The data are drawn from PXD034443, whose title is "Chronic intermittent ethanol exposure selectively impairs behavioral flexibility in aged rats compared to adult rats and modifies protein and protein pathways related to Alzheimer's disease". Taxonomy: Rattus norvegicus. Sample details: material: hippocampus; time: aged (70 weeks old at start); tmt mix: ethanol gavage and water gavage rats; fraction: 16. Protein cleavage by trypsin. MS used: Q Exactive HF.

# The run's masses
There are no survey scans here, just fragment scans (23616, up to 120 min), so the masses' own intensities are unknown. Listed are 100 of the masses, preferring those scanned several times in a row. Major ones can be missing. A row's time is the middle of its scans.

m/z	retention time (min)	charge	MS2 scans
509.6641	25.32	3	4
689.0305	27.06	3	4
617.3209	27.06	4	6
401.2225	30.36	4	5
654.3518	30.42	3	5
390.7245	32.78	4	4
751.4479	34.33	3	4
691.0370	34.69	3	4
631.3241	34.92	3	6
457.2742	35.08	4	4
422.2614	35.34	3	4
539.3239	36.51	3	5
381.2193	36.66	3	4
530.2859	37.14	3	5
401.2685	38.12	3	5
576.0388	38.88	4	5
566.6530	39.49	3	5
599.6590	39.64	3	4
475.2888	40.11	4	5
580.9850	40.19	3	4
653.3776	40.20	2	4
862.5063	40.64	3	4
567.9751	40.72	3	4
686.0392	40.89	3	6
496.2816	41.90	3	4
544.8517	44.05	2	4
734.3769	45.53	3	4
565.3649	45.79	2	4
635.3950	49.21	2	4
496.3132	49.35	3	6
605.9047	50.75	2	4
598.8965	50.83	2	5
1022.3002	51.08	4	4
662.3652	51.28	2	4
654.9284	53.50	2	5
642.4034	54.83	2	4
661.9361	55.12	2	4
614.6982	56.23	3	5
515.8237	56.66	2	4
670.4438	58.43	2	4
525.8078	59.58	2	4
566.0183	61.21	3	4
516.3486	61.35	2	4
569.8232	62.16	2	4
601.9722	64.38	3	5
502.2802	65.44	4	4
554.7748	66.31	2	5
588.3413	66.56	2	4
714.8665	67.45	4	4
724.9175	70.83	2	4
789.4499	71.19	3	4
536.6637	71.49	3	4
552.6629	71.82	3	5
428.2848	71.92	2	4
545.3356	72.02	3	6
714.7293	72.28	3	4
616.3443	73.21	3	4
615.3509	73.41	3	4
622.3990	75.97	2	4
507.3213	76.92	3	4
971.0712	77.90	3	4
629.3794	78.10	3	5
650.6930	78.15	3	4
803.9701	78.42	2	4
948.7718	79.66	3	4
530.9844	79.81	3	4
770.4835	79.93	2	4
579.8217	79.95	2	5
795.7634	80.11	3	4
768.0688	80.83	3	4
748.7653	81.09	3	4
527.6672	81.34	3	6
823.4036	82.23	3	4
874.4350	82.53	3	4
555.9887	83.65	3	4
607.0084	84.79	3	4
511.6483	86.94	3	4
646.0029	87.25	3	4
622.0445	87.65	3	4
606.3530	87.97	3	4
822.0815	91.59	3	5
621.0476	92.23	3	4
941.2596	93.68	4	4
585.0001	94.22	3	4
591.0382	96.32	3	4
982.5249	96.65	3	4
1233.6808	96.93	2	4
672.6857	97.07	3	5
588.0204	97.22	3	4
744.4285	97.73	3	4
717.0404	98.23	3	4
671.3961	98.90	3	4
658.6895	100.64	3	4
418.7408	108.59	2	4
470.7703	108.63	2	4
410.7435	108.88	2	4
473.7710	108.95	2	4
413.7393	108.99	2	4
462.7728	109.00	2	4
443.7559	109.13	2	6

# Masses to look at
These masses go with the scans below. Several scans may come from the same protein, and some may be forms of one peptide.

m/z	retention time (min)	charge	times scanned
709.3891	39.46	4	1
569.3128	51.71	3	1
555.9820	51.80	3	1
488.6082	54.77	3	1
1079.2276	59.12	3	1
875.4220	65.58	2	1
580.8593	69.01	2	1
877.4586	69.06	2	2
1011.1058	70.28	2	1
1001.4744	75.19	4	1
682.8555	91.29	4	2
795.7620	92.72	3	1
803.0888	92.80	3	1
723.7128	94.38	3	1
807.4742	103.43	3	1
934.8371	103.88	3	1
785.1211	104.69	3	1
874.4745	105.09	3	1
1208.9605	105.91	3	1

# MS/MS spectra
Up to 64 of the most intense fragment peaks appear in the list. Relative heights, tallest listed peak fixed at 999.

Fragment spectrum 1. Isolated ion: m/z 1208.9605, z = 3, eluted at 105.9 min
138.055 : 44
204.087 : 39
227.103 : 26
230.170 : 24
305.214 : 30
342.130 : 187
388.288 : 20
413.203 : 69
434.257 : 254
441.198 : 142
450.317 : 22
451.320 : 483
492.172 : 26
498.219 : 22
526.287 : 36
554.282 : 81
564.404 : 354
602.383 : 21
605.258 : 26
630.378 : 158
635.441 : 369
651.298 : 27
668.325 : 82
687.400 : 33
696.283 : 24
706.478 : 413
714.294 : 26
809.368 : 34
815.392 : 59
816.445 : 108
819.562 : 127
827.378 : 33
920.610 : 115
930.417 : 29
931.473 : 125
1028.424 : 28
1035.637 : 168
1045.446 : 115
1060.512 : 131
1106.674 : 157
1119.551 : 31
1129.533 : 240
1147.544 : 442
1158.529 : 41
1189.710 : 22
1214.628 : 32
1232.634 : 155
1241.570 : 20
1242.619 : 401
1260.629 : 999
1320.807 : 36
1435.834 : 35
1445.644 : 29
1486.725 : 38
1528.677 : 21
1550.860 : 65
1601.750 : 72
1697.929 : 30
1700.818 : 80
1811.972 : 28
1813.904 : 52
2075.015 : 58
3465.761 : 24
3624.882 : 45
Annotated peaks:
227.103,internal-PE
305.214,whole tag
342.130,internal-PED
434.257,b(1)
441.198,internal-PEDV
451.320,y(1)
492.172,internal-NFDD
498.219,internal-PVGED
554.282,internal-PEDVL
564.404,y(2)
602.383,a(3)
630.378,b(3)
635.441,y(3)
668.325,internal-PEDVLN
687.400,b(4)
706.478,y(4)
816.445,b(5)
819.562,y(5)
920.610,y(6)
931.473,b(6)
1035.637,y(7)
1060.512,b(7)
1106.674,y(8)
1119.551,a(8)
1129.533,b(8)-H2O
1147.544,b(8)
1189.710,y(9)-H2O
1232.634,a(9)
1242.619,b(9)-H2O
1260.629,b(9)
1320.807,y(10)
1435.834,y(11)
1486.725,b(11)
1550.860,y(12)
1601.750,b(12)
1697.929,y(13)
1700.818,b(13)
1811.972,y(14)
1813.904,b(14)
2075.015,b(16)
3624.882,prec
Putative peptide: (tmtpro)-EPVGEDESIPEDVLNFDDLTADTLAALK(tmtpro)
Confidence in the match: confident
From: Serine--tRNA ligase, cytoplasmic (Sars1, Q6P799)

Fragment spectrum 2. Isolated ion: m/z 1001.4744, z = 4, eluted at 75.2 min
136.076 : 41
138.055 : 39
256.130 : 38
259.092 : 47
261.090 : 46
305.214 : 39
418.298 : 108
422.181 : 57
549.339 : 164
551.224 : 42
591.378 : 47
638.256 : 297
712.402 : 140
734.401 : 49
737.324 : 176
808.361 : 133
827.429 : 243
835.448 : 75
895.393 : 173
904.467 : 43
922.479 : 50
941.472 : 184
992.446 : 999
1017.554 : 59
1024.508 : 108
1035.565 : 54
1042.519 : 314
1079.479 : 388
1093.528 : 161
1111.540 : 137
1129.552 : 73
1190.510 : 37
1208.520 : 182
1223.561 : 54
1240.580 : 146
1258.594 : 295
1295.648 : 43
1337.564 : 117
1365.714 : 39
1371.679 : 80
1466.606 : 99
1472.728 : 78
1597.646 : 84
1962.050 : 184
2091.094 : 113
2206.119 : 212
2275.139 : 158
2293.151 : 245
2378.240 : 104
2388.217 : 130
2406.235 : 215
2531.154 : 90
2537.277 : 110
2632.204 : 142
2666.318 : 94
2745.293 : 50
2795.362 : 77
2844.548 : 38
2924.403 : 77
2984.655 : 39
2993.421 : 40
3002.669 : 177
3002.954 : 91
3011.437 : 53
Annotated peaks:
136.076,Imm-Y
256.130,internal-PSA
259.092,internal-EE
261.090,internal-ME
305.214,whole tag
418.298,b(1)
422.181,y(3)
549.339,b(2)
551.224,y(4)
591.378,internal-TGK(tmtpro)
638.256,y(5)
712.402,b(3)
734.401,internal-GK(tmtpro)ED
737.324,y(6)
808.361,y(7)
827.429,b(4)
895.393,y(8)
941.472,b(5)
992.446,y(9)
1024.508,b(6)-H2O
1042.519,b(6)
1079.479,y(10)
1111.540,b(7)-H2O
1129.552,b(7)
1190.510,y(11)-H2O
1208.520,y(11)
1240.580,b(8)-H2O
1258.594,b(8)
1337.564,y(12)
1371.679,b(9)
1466.606,y(13)
1472.728,b(10)
1597.646,y(14)
1962.050,b(12)
2091.094,b(13)
2206.119,b(14)
2275.139,b(15)-H2O
2293.151,b(15)
2378.240,a(16)
2388.217,b(16)-H2O
2406.235,b(16)
2531.154,y(20)
2537.277,b(17)
2632.204,y(21)
2666.318,b(18)
2745.293,y(22)
2795.362,b(19)
2924.403,b(20)
2993.421,b(21)-H2O
3011.437,b(21)
Putative peptide: (tmtpro)-LMYDNTSEITGK(tmtpro)EDSIMEEESPSAVSEC(cam)SR
Confidence in the match: confident
From: E3 ubiquitin-protein ligase (Ubr1, D5MTG9)

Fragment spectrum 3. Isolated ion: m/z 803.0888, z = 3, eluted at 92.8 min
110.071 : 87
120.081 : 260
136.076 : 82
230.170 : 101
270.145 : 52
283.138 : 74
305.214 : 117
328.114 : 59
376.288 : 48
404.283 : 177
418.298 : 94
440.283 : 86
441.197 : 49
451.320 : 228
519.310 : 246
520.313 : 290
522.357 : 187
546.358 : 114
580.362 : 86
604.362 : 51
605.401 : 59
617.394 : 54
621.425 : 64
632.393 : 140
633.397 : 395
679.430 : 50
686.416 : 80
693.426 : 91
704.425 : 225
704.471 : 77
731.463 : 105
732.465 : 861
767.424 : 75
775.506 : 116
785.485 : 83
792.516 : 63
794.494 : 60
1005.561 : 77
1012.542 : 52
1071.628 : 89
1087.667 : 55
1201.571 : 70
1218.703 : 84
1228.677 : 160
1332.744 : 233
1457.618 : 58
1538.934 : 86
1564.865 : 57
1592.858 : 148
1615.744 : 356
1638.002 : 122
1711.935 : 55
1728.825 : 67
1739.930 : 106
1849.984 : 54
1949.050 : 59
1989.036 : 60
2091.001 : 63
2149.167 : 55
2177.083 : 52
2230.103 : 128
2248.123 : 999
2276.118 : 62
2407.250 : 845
Annotated peaks:
305.214,whole tag
451.320,y(1)
580.362,y(2)
679.430,y(3)
792.516,y(4)
1615.744,b(11)
1728.825,b(12)
2407.250,prec
Putative peptide: (tmtpro)-ESWLTGEEIEDIVEK(tmtpro) with a sodium ion in place of a proton (+21.982 Da); the site is not settled
Confidence in the match: doubtful
From: IQ motif containing GTPase activating protein 2 (Iqgap2, A0A8I6AM38), if the peptide is right

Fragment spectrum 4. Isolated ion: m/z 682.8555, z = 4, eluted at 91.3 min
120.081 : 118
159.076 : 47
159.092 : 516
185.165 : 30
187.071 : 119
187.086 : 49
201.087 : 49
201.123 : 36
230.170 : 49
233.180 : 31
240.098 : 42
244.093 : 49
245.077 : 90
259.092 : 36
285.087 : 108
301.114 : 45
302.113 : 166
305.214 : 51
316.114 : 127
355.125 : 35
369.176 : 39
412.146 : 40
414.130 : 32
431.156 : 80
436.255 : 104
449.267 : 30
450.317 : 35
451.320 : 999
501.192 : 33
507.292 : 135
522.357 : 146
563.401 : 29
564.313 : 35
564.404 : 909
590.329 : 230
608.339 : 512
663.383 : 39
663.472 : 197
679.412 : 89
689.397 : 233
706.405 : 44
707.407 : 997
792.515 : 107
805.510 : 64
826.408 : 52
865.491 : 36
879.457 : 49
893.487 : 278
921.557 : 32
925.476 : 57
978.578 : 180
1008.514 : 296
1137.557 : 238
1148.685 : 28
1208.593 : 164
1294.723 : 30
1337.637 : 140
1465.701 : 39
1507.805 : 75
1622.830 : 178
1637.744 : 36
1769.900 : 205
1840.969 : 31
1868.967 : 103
Annotated peaks:
159.076,internal-GE-CO
159.092,Imm-W
187.071,internal-GE
201.087,internal-EA
201.123,internal-TV
244.093,internal-QD
245.077,internal-DE
259.092,internal-EE
301.114,internal-QDG
302.113,internal-WD
305.214,whole tag
316.114,internal-DEA
431.156,internal-WDE
436.255,b(1)
451.320,y(1)
507.292,b(2)
564.404,y(2)
590.329,b(3)-H2O
608.339,b(3)
663.472,y(3)
679.412,a(4)
689.397,b(4)-H2O
707.407,b(4)
792.515,y(4)
865.491,a(5)
893.487,b(5)
921.557,y(5)
978.578,y(6)
1008.514,b(6)
1137.557,b(7)
1148.685,y(8)
1208.593,b(8)
1337.637,b(9)
1465.701,b(10)
1637.744,b(12)
Putative peptide: (tmtpro)-MATVWDEAEQDGIGEEVLK(tmtpro)
Confidence in the match: confident
From: 26S proteasome regulatory subunit 6A (Psmc3, Q63569)

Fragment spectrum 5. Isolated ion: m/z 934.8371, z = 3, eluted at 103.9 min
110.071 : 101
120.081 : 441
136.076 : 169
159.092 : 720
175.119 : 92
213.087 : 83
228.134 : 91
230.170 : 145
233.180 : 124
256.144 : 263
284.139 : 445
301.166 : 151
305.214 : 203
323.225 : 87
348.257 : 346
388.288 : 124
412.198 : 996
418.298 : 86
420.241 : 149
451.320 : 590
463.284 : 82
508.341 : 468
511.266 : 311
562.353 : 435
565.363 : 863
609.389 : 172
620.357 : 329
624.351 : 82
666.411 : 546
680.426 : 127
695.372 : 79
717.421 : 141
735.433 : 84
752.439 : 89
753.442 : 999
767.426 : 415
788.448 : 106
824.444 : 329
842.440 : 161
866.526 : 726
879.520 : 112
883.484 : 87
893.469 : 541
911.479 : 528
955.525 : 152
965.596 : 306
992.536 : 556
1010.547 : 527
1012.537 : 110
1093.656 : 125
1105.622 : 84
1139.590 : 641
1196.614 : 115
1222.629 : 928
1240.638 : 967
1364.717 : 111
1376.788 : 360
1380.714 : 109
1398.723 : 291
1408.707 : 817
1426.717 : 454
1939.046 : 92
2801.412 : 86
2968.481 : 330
Annotated peaks:
120.081,Imm-F
159.092,Imm-W
228.134,internal-QV
256.144,internal-WP-CO
284.139,internal-WP
305.214,whole tag
412.198,internal-PWQ
420.241,b(1)
451.320,y(1)
508.341,y(2)
511.266,internal-PWQV
565.363,y(3)
620.357,b(3)
624.351,internal-PWQVL
666.411,y(4)
735.433,y(5)-H2O
753.442,y(5)
767.426,b(4)
824.444,b(5)
866.526,y(6)
883.484,a(6)
893.469,b(6)-H2O
911.479,b(6)
965.596,y(7)
992.536,b(7)-H2O
1010.547,b(7)
1093.656,y(8)
1139.590,b(8)
1222.629,b(9)-H2O
1240.638,b(9)
1376.788,y(10)
1398.723,a(10)
1408.707,b(10)-H2O
1426.717,b(10)
Putative peptide: (tmtpro)-N(deam)SLFGSVETWPWQVLSTGGK(tmtpro)
Confidence in the match: confident
From: Heme-binding protein 1 (Hebp1, A0A9K3Y6Z3)

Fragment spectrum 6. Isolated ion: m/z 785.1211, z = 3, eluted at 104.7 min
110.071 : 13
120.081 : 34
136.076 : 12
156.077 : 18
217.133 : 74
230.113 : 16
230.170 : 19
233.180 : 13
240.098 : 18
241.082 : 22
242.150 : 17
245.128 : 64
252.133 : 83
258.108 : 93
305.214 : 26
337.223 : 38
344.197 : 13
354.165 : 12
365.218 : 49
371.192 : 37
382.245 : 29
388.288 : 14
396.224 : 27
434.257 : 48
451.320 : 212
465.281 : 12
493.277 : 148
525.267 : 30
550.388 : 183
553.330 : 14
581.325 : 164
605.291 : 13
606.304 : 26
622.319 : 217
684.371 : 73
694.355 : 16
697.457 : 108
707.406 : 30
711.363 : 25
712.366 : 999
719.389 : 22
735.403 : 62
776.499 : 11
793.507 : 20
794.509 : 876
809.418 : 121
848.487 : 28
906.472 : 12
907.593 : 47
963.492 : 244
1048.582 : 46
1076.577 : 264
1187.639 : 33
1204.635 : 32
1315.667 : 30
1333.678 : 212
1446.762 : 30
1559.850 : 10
Annotated peaks:
120.081,Imm-F
217.133,internal-PF-CO
230.113,internal-QE-CO
240.098,internal-QE-H2O
242.150,internal-LQ
245.128,internal-PF
252.133,internal-PPG
258.108,internal-QE
305.214,whole tag
344.197,internal-PFV
365.218,internal-PPGL
371.192,internal-LQE
396.224,internal-PGLQ
434.257,b(1)
451.320,y(1)
493.277,internal-PPGLQ
525.267,internal-PGLQE
550.388,y(2)
553.330,a(2)
581.325,b(2)
622.319,internal-PPGLQE
684.371,a(3)
694.355,b(3)-H2O
697.457,y(3)
712.366,b(3)
776.499,y(4)-H2O
794.509,y(4)
809.418,b(4)
906.472,b(5)
907.593,y(5)
963.492,b(6)
1048.582,a(7)
1076.577,b(7)
1204.635,b(8)
1315.667,b(9)-H2O
1333.678,b(9)
1446.762,b(10)
1559.850,b(11)
Putative peptide: (tmtpro)-EFMPPGLQELIPFVK(tmtpro)
Confidence in the match: confident
From: Serine--tRNA ligase, cytoplasmic (Sars1, Q6P799)

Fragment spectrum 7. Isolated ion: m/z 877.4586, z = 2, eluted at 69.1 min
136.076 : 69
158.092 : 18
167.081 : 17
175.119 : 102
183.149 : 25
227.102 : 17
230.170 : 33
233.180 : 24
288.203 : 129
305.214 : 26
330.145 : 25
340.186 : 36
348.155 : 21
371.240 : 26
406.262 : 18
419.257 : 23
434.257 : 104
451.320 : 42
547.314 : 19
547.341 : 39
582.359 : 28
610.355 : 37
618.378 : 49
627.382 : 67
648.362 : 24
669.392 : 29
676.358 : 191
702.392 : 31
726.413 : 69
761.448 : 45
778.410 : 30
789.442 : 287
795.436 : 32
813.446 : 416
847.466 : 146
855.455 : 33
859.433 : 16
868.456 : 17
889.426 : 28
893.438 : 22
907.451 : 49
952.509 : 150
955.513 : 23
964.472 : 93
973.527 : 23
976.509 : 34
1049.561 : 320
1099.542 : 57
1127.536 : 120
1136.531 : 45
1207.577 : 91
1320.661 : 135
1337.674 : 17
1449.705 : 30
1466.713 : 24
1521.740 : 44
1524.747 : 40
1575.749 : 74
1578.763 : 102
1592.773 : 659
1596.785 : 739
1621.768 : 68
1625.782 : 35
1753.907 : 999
Annotated peaks:
136.076,Imm-Y
158.092,y(1)-NH3
175.119,y(1)
288.203,y(2)
305.214,whole tag
340.186,internal-PIE
406.262,a(1)
434.257,b(1)
547.341,b(2)
610.355,y(5)-NH3
618.378,b(3)
627.382,y(5)
778.410,b(4)
847.466,y(7)
868.456,prec-H2O(2+)
907.451,b(5)
964.472,b(6)
976.509,y(8)
1099.542,a(7)
1127.536,b(7)
1136.531,y(9)
1207.577,y(10)
1320.661,y(11)
1337.674,b(9)
1466.713,b(10)
1753.907,prec
Putative peptide: (tmtpro)-ELAC(cam)EGYPIELR
Confidence in the match: confident
From: Adhesion G protein-coupled receptor L1 (Adgrl1, O88917)

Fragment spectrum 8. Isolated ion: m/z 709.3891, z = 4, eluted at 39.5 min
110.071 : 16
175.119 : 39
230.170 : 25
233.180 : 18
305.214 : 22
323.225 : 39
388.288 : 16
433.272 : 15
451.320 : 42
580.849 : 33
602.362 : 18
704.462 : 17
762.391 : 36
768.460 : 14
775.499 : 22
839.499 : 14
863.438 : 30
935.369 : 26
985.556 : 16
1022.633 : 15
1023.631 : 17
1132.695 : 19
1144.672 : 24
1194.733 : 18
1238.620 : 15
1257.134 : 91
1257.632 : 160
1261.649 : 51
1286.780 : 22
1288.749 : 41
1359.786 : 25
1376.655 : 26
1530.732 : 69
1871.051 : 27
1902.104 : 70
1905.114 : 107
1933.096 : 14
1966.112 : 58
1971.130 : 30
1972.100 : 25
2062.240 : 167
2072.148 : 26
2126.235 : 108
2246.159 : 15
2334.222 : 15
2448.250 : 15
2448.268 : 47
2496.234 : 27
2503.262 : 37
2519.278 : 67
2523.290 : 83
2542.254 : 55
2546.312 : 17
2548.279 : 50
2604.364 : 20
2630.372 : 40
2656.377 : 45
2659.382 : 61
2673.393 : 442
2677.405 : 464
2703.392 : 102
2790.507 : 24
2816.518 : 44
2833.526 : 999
Annotated peaks:
175.119,y(1)
305.214,whole tag
433.272,b(1)
602.362,y(5)
762.391,y(6)
863.438,y(7)
1376.655,y(14)
1530.732,y(16)
1871.051,b(13)
1972.100,b(14)
2246.159,y(19)
2334.222,b(17)
2448.268,b(18)
Putative peptide: (tmtpro)-QRPWK(tmtpro)PGPGGGGSTTC(cam)TNVLR
Confidence in the match: fairly confident
From: E3 ubiquitin-protein ligase SH3RF1 (Sh3rf1, Q71F54)

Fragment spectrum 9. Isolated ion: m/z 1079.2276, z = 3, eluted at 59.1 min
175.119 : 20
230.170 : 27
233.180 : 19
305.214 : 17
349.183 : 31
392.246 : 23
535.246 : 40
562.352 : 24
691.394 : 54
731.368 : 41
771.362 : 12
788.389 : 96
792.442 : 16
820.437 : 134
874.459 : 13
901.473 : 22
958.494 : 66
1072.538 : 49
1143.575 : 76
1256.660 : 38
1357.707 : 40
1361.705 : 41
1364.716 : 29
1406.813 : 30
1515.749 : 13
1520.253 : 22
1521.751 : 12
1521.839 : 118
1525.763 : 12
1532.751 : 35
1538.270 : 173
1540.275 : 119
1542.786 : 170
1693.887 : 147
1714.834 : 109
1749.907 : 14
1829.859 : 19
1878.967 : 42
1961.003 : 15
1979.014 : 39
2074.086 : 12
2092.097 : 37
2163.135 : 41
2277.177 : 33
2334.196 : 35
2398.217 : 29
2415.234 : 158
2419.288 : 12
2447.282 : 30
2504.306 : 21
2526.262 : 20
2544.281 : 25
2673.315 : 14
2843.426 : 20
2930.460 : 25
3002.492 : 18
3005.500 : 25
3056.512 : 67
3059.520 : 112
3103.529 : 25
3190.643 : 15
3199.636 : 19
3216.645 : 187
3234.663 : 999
Annotated peaks:
175.119,y(1)
305.214,whole tag
349.183,y(3)
392.246,b(1)
535.246,y(5)
562.352,b(3)
691.394,b(4)
731.368,y(7)
771.362,y(8)-NH3
788.389,y(8)
792.442,a(5)
820.437,b(5)
874.459,internal-PGK(tmtpro)DGD
901.473,y(9)
958.494,y(10)
1072.538,y(11)
1143.575,y(12)
1256.660,y(13)
1357.707,y(14)
1406.813,b(8)
1521.839,b(9)
1525.763,y(16)-NH3
1542.786,y(16)
1693.887,b(11)
1714.834,y(18)
1829.859,y(19)
1878.967,b(13)
2398.217,y(22)-H2O
Putative peptide: (tmtpro)-SGLEEPGK(tmtpro)DGDGQTLANGLGPVGESSR
Confidence in the match: confident
From: Liprin-alpha-3 (Ppfia3, Q91Z79)

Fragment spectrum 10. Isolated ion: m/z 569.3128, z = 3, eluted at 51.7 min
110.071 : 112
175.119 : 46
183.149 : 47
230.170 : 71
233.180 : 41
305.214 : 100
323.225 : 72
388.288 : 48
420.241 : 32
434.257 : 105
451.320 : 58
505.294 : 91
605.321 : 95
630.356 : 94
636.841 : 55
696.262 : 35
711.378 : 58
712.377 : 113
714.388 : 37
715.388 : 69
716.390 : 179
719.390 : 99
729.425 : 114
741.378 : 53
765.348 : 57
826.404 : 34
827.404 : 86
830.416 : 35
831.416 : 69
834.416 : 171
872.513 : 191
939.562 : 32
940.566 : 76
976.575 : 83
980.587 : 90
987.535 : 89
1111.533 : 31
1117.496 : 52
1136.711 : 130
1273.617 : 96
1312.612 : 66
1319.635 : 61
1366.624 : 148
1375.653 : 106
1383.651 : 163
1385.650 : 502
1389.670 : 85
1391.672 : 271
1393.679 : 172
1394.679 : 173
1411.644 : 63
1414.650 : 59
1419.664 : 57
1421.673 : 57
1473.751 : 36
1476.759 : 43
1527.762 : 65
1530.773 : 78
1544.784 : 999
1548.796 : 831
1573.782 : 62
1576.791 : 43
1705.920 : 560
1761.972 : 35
Annotated peaks: none made
Putative peptide: unknown

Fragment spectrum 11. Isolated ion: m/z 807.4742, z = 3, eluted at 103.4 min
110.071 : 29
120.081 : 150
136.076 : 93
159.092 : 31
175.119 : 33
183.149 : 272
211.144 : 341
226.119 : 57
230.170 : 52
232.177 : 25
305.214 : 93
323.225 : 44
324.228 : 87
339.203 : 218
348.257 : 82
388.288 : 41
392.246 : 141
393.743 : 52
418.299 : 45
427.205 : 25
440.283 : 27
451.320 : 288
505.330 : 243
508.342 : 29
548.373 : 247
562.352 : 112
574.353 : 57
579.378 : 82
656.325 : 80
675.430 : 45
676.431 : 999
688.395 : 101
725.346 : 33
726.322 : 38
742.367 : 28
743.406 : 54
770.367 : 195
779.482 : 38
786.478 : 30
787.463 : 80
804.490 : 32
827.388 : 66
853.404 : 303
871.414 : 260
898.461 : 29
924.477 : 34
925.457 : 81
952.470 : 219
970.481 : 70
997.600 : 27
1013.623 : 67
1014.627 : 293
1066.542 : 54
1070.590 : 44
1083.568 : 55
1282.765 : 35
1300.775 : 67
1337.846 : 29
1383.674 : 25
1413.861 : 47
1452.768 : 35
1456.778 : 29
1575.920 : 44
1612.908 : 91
Annotated peaks:
183.149,internal-IP-CO
211.144,internal-IP
226.119,internal-QP
305.214,whole tag
324.228,internal-IPI
339.203,internal-PLQ
392.246,b(1)
451.320,y(1)
505.330,b(2)
562.352,y(2)-NH3
579.378,y(2)
656.325,b(3)
676.431,y(3)
742.367,a(4)
770.367,b(4)
786.478,y(4)-H2O
787.463,y(4)-NH3
804.490,y(4)
853.404,b(5)-H2O
871.414,b(5)
952.470,b(6)-H2O
970.481,b(6)
997.600,y(6)-NH3
1014.627,y(6)
1066.542,b(7)-NH3
1083.568,b(7)
1337.846,y(9)
Putative peptide: (tmtpro)-SLC(triox)NTVIPIIPLQPQK(tmtpro)
Confidence in the match: fairly confident
From: E3 ubiquitin-protein ligase (Ubr1, D5MTG9)

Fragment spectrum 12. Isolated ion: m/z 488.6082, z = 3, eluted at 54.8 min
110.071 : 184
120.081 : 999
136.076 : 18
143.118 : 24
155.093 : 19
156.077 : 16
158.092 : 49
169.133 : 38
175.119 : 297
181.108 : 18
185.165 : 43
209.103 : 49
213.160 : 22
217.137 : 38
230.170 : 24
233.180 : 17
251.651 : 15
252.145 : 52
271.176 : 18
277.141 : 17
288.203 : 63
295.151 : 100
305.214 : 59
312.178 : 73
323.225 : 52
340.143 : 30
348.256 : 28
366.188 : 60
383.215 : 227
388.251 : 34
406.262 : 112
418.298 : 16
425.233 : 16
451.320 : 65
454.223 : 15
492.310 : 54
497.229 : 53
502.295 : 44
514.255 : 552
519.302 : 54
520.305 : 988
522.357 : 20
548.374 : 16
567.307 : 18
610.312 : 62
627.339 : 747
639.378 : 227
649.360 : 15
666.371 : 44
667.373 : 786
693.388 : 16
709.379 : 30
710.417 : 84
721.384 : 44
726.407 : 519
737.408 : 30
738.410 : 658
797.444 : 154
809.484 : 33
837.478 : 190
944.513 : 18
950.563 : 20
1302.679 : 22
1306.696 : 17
Annotated peaks:
110.071,Imm-H
120.081,Imm-F
158.092,y(1)-NH3
175.119,y(1)
181.108,internal-AH-CO
185.165,internal-VL-CO
209.103,internal-AH
213.160,internal-VL
295.151,y(2)-NH3
305.214,whole tag
312.178,y(2)
340.143,internal-MAH
366.188,y(3)-NH3
383.215,y(3)
406.262,b(1)
492.310,a(2)
497.229,y(4)-NH3
502.295,b(2)-H2O
514.255,y(4)
520.305,b(2)
610.312,y(5)-NH3
627.339,y(5)
639.378,a(3)
649.360,b(3)-H2O
667.373,b(3)
709.379,y(6)-NH3
710.417,a(4)
721.384,b(4)-NH3
726.407,y(6)
738.410,b(4)
797.444,y(7)
809.484,a(5)
837.478,b(5)
944.513,y(8)
950.563,b(6)
Putative peptide: (tmtpro)-TNFAVLMAHR
Confidence in the match: confident
From: Adhesion G protein-coupled receptor L1 (Adgrl1, O88917)

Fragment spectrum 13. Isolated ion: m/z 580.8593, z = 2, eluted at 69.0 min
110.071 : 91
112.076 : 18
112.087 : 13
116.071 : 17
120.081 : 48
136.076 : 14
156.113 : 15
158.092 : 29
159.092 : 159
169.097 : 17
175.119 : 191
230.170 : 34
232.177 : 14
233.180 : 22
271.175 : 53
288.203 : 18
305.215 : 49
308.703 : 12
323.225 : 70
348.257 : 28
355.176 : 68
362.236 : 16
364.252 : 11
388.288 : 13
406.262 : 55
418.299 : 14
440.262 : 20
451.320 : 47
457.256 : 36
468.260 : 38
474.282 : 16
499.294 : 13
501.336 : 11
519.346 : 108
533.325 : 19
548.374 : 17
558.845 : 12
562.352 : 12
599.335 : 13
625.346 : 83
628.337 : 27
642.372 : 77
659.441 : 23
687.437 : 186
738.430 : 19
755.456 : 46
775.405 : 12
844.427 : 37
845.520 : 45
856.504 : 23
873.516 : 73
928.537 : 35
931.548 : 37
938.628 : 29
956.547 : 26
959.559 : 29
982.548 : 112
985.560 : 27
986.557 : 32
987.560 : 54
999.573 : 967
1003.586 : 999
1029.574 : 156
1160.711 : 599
Annotated peaks:
112.087,Imm-R-NH3
158.092,y(1)-NH3
159.092,Imm-W
175.119,y(1)
271.175,y(2)-NH3
288.203,y(2)
305.215,whole tag
355.176,internal-PAW
406.262,b(1)
457.256,y(3)-NH3
468.260,internal-LPAW
474.282,y(3)
501.336,b(2)-H2O
519.346,b(2)
625.346,y(5)-NH3
642.372,y(5)
659.441,a(4)
687.437,b(4)
738.430,y(6)-NH3
755.456,y(6)
845.520,a(5)
873.516,b(5)
1160.711,prec
Putative peptide: (tmtpro)-TLPAWIR
Confidence in the match: confident
From: PNN interacting serine and arginine rich protein (Pnisr, F1MAQ8)

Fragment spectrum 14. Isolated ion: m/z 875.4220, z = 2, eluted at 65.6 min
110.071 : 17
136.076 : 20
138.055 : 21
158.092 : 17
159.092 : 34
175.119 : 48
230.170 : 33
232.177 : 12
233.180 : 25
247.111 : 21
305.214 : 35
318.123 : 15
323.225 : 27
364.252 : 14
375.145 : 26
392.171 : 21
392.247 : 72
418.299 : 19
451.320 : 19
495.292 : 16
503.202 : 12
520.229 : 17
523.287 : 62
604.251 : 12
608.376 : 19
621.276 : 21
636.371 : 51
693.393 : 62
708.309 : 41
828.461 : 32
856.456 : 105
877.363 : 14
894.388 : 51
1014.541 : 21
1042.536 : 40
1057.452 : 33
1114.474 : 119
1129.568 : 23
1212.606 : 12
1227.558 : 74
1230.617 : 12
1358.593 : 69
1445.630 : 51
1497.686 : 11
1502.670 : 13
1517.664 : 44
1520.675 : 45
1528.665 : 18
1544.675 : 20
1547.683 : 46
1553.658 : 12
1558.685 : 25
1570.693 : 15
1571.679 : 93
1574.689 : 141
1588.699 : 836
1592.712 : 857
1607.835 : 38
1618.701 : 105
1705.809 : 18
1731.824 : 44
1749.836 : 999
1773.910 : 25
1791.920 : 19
Annotated peaks:
136.076,Imm-Y
158.092,y(1)-NH3
159.092,Imm-W
175.119,y(1)
305.214,whole tag
318.123,y(2)-NH3
364.252,a(1)
375.145,y(3)-NH3
392.171,y(3)
392.247,b(1)
495.292,a(2)
503.202,y(4)-NH3
520.229,y(4)
523.287,b(2)
604.251,y(5)-NH3
608.376,a(3)
621.276,y(5)
636.371,b(3)
693.393,b(4)
708.309,y(6)
828.461,a(5)
856.456,b(5)
877.363,y(7)-NH3
894.388,y(7)
1014.541,a(6)
1042.536,b(6)
1057.452,y(8)
1114.474,y(9)
1129.568,b(7)
1212.606,b(8)-H2O
1227.558,y(10)
1230.617,b(8)
1358.593,y(11)
1749.836,prec
Putative peptide: (tmtpro)-SMLGYWSTQGC(cam)R
Confidence in the match: confident
From: Adhesion G protein-coupled receptor L1 (Adgrl1, O88917)

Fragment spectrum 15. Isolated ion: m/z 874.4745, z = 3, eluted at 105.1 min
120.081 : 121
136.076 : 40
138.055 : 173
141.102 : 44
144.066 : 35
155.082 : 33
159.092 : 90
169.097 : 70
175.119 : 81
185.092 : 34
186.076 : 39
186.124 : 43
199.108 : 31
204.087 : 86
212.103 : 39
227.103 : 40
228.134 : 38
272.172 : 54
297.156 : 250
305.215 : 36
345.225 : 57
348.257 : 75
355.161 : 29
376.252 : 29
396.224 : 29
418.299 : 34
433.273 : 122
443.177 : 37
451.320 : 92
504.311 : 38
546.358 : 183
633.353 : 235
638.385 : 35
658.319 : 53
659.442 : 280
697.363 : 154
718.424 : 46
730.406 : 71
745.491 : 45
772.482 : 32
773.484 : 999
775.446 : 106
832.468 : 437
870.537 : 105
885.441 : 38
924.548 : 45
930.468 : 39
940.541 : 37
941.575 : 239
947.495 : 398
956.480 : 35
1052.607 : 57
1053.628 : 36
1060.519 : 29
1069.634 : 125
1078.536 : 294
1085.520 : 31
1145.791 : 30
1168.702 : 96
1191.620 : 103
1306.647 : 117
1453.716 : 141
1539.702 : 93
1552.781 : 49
Annotated peaks:
120.081,Imm-F
136.076,Imm-Y
141.102,internal-PA-CO
155.082,internal-GP
169.097,internal-PA
175.119,y(1)
212.103,internal-NP
228.134,internal-LN
297.156,internal-PAQ
305.215,whole tag
345.225,y(3)
396.224,internal-LNPA
433.273,b(1)
546.358,b(2)
658.319,internal-PAQVFD
659.442,b(3)
718.424,y(6)
745.491,a(4)
773.484,b(4)
775.446,y(7)
832.468,y(8)
870.537,b(5)
924.548,b(6)-NH3
930.468,y(9)-NH3
941.575,b(6)
947.495,y(9)
1052.607,b(7)-NH3
1069.634,b(7)
1078.536,y(10)
1168.702,b(8)
1191.620,y(11)
1306.647,y(12)
1453.716,y(13)
1552.781,y(14)
Putative peptide: (tmtpro)-QLLNPAQVFDLMN(deam)GGPYLGLR
Confidence in the match: confident
From: Diacylglycerol kinase (Dgkh, D3ZSZ6)

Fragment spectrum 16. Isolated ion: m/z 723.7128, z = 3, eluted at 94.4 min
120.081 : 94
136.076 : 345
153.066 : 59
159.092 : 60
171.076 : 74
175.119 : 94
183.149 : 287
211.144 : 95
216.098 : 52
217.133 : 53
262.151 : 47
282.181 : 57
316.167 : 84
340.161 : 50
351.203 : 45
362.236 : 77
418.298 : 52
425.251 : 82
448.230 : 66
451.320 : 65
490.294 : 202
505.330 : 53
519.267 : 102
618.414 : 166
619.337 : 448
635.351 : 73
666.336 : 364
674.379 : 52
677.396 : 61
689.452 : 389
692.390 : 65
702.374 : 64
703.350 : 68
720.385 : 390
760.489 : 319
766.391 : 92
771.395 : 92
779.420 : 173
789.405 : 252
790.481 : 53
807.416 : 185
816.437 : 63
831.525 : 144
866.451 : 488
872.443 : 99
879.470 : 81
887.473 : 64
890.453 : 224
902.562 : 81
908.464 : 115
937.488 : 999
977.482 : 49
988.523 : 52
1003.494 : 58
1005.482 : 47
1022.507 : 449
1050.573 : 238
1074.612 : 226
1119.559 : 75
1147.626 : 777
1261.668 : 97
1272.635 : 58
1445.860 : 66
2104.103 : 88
Annotated peaks:
120.081,Imm-F
159.092,Imm-W
175.119,y(1)
183.149,internal-PI-CO
211.144,internal-PI
216.098,internal-TN
262.151,y(2)
282.181,internal-PIA
362.236,b(1)
448.230,y(3)
490.294,b(2)
519.267,y(4)
619.337,b(3)
666.336,y(5)
692.390,a(4)
702.374,b(4)-H2O
720.385,b(4)
779.420,y(6)
789.405,b(5)-H2O
807.416,b(5)
866.451,y(7)
890.453,b(6)-H2O
908.464,b(6)
937.488,y(8)
1005.482,b(7)-NH3
1022.507,b(7)
1050.573,y(9)
1119.559,b(8)
1147.626,y(10)
1261.668,y(11)
Putative peptide: (tmtpro)-GQETSTNPIASIFAWSR
Confidence in the match: confident
From: Isocitrate dehydrogenase [NADP] cytoplasmic (Idh1, P41562)

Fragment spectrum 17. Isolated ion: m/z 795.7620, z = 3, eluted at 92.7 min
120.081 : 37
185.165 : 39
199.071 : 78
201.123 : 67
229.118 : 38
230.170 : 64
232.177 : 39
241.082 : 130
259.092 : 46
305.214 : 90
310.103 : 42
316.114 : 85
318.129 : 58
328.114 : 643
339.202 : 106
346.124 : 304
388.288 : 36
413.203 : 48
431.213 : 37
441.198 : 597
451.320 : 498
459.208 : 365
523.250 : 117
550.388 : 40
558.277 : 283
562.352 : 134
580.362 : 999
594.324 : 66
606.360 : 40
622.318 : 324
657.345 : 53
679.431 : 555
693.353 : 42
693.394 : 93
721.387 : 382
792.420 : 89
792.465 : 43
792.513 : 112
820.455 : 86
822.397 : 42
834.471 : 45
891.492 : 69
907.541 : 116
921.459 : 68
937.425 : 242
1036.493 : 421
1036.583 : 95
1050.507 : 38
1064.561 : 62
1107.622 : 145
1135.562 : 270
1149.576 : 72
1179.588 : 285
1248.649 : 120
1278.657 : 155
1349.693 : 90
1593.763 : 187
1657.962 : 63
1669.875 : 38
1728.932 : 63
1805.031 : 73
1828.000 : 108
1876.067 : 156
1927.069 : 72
Annotated peaks:
305.214,whole tag
316.114,internal-GEE
451.320,y(1)
562.352,y(2)-H2O
580.362,y(2)
679.431,y(3)
792.513,y(4)
820.455,b(4)
907.541,y(5)
1036.583,y(6)
1349.693,b(9)
1593.763,b(11)
Putative peptide: (tmtpro)-ESWLTGEEIEDIVEK(tmtpro)
Confidence in the match: confident
From: IQ motif containing GTPase activating protein 2 (Iqgap2, A0A8I6AM38)

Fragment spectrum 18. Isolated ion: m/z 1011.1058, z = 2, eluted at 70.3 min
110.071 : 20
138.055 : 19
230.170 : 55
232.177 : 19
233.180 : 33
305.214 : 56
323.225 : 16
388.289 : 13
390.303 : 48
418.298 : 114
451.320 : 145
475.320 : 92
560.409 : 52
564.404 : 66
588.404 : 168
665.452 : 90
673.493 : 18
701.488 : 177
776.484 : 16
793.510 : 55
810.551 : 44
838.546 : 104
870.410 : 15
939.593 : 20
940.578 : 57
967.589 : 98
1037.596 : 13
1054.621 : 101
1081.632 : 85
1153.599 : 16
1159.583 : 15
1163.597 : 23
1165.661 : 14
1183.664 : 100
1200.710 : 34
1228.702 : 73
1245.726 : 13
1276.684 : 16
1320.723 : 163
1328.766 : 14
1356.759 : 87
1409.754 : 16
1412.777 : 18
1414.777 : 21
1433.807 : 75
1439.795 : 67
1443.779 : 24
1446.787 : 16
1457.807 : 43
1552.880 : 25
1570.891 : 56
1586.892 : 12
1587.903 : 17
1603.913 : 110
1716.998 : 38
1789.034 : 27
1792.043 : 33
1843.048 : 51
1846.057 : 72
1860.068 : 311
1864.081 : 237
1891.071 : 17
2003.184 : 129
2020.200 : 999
Annotated peaks:
110.071,Imm-H
305.214,whole tag
390.303,a(1)
418.298,b(1)
451.320,y(1)
475.320,b(2)
560.409,a(3)
564.404,y(2)
588.404,b(3)
665.452,y(3)
673.493,a(4)
701.488,b(4)
776.484,y(4)-NH3
793.510,y(4)
810.551,a(5)
838.546,b(5)
939.593,a(6)
940.578,y(5)
967.589,b(6)
1037.596,y(6)-NH3
1054.621,y(6)
1081.632,b(7)
1165.661,y(7)-H2O
1183.664,y(7)
1200.710,a(8)
1228.702,b(8)
1320.723,y(8)
1328.766,a(9)
1356.759,b(9)
1433.807,y(9)
1439.795,b(10)-H2O
1457.807,b(10)
1552.880,b(11)-H2O
1570.891,b(11)
1586.892,y(11)-NH3
1587.903,y(11)-NH3 M+1
1603.913,y(11)
Putative peptide: (tmtpro)-IGILHENFQTLK(tmtpro)
Confidence in the match: confident
From: Cytoplasmic dynein 1 light intermediate chain 1 (Dync1li1, Q9QXU8)

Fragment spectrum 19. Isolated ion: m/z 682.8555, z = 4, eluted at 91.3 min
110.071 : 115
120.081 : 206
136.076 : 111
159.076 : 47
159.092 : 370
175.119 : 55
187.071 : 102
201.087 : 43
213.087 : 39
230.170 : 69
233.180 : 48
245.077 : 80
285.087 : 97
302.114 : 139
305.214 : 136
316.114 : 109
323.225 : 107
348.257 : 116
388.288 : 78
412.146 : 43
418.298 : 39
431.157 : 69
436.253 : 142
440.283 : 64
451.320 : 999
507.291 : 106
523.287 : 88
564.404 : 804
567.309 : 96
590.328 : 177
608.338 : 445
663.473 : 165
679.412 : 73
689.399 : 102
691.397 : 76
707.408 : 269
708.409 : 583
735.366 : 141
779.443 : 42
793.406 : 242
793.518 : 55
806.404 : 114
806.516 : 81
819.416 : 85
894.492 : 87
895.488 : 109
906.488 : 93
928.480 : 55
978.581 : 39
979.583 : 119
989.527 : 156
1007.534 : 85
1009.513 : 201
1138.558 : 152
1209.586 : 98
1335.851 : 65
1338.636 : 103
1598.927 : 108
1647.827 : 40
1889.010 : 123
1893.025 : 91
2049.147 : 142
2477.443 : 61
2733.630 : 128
The same precursor as scan 4 and at about the same time. Recurring here: that scan's b(1), b(2), b(3), b(4), y(1), y(2), y(3) and y(6).
Annotated peaks:
159.076,internal-GE-CO
159.092,Imm-W
187.071,internal-GE
201.087,internal-EA
245.077,internal-DE
302.114,internal-WD
305.214,whole tag
316.114,internal-DEA
431.157,internal-WDE
436.253,b(1)
451.320,y(1)
507.291,b(2)
564.404,y(2)
590.328,b(3)-H2O
608.338,b(3)
663.473,y(3)
679.412,a(4)
689.399,b(4)-H2O
707.408,b(4)
978.581,y(6)
1138.558,y(18)-NH3(2+)
Putative peptide: (tmtpro)-MATVWDEAEQDGIGEEVLK(tmtpro)
Confidence in the match: fairly confident
From: 26S proteasome regulatory subunit 6A (Psmc3, Q63569)

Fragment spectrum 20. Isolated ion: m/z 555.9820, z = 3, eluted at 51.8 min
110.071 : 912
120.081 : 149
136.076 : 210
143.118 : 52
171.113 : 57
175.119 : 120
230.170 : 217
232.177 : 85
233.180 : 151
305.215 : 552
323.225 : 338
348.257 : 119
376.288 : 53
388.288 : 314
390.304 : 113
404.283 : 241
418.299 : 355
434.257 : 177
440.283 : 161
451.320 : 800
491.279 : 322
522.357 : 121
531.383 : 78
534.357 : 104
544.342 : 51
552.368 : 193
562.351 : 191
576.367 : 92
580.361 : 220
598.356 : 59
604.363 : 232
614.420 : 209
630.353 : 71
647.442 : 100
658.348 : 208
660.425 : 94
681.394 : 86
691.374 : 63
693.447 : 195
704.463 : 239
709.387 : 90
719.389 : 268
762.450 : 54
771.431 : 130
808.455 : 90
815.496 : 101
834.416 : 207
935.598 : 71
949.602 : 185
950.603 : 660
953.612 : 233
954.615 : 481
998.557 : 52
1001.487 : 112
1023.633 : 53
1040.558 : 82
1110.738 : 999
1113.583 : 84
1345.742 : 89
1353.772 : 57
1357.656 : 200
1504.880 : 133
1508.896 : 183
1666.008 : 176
Annotated peaks:
305.215,whole tag
434.257,b(1)
451.320,y(1)
491.279,b(2)
534.357,y(2)
576.367,a(3)
604.363,b(3)
647.442,y(3)
704.463,y(4)
719.389,b(4)
815.496,y(5)-NH3
834.416,b(5)
1001.487,b(7)-H2O
Putative peptide: (tmtpro)-EGLDDQGLT(-h2o)K(tmtpro)
Confidence in the match: doubtful
From: Polypyrimidine tract-binding protein 2 (Ptbp2, Q66H20), if the peptide is right

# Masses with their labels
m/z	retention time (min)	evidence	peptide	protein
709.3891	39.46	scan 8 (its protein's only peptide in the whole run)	(tmtpro)-QRPWK(tmtpro)PGPGGGGSTTC(cam)TNVLR	Sh3rf1 (rests on one peptide)
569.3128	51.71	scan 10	unlabelled	-
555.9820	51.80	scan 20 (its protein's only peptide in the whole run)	(tmtpro)-EGLDDQGLT(-h2o)K(tmtpro) (only a guess)	Ptbp2, if the peptide is right (rests on one peptide)
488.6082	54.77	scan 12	(tmtpro)-TNFAVLMAHR	Adgrl1
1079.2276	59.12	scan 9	(tmtpro)-SGLEEPGK(tmtpro)DGDGQTLANGLGPVGESSR	Ppfia3
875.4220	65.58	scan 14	(tmtpro)-SMLGYWSTQGC(cam)R	Adgrl1
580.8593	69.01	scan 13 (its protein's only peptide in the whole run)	(tmtpro)-TLPAWIR	Pnisr (rests on one peptide)
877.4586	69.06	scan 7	(tmtpro)-ELAC(cam)EGYPIELR	Adgrl1
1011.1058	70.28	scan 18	(tmtpro)-IGILHENFQTLK(tmtpro)	Dync1li1
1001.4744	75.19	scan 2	(tmtpro)-LMYDNTSEITGK(tmtpro)EDSIMEEESPSAVSEC(cam)SR	Ubr1
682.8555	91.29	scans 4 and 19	(tmtpro)-MATVWDEAEQDGIGEEVLK(tmtpro)	Psmc3
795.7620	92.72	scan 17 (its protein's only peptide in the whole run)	(tmtpro)-ESWLTGEEIEDIVEK(tmtpro)	Iqgap2 (rests on one peptide)
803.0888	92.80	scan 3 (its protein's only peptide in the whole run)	(tmtpro)-ESWLTGEEIEDIVEK(tmtpro) with a sodium ion in place of a proton (+21.982 Da) (unlocalised) (only a guess)	Iqgap2, if the peptide is right (rests on one peptide)
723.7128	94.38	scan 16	(tmtpro)-GQETSTNPIASIFAWSR	Idh1
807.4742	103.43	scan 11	(tmtpro)-SLC(triox)NTVIPIIPLQPQK(tmtpro)	Ubr1
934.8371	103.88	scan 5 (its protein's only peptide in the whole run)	(tmtpro)-N(deam)SLFGSVETWPWQVLSTGGK(tmtpro)	Hebp1 (rests on one peptide)
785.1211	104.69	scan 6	(tmtpro)-EFMPPGLQELIPFVK(tmtpro)	Sars1
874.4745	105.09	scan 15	(tmtpro)-QLLNPAQVFDLMN(deam)GGPYLGLR	Dgkh
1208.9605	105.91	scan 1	(tmtpro)-EPVGEDESIPEDVLNFDDLTADTLAALK(tmtpro)	Sars1

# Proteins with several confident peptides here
- Scans 1 and 6: 2 peptides of Serine--tRNA ligase, cytoplasmic (Sars1, Q6P799). These scans cover residues 72-99 and 458-472 of its 512 residues.
- Scans 2 and 11: 2 peptides of E3 ubiquitin-protein ligase (Ubr1, D5MTG9). These scans cover residues 1053-1082 and 1205-1220 of its 1757 residues.
- Scans 7, 12 and 14: 3 peptides of Adhesion G protein-coupled receptor L1 (Adgrl1, O88917). These scans cover residues 38-49, 810-821 and 838-847 of its 1515 residues.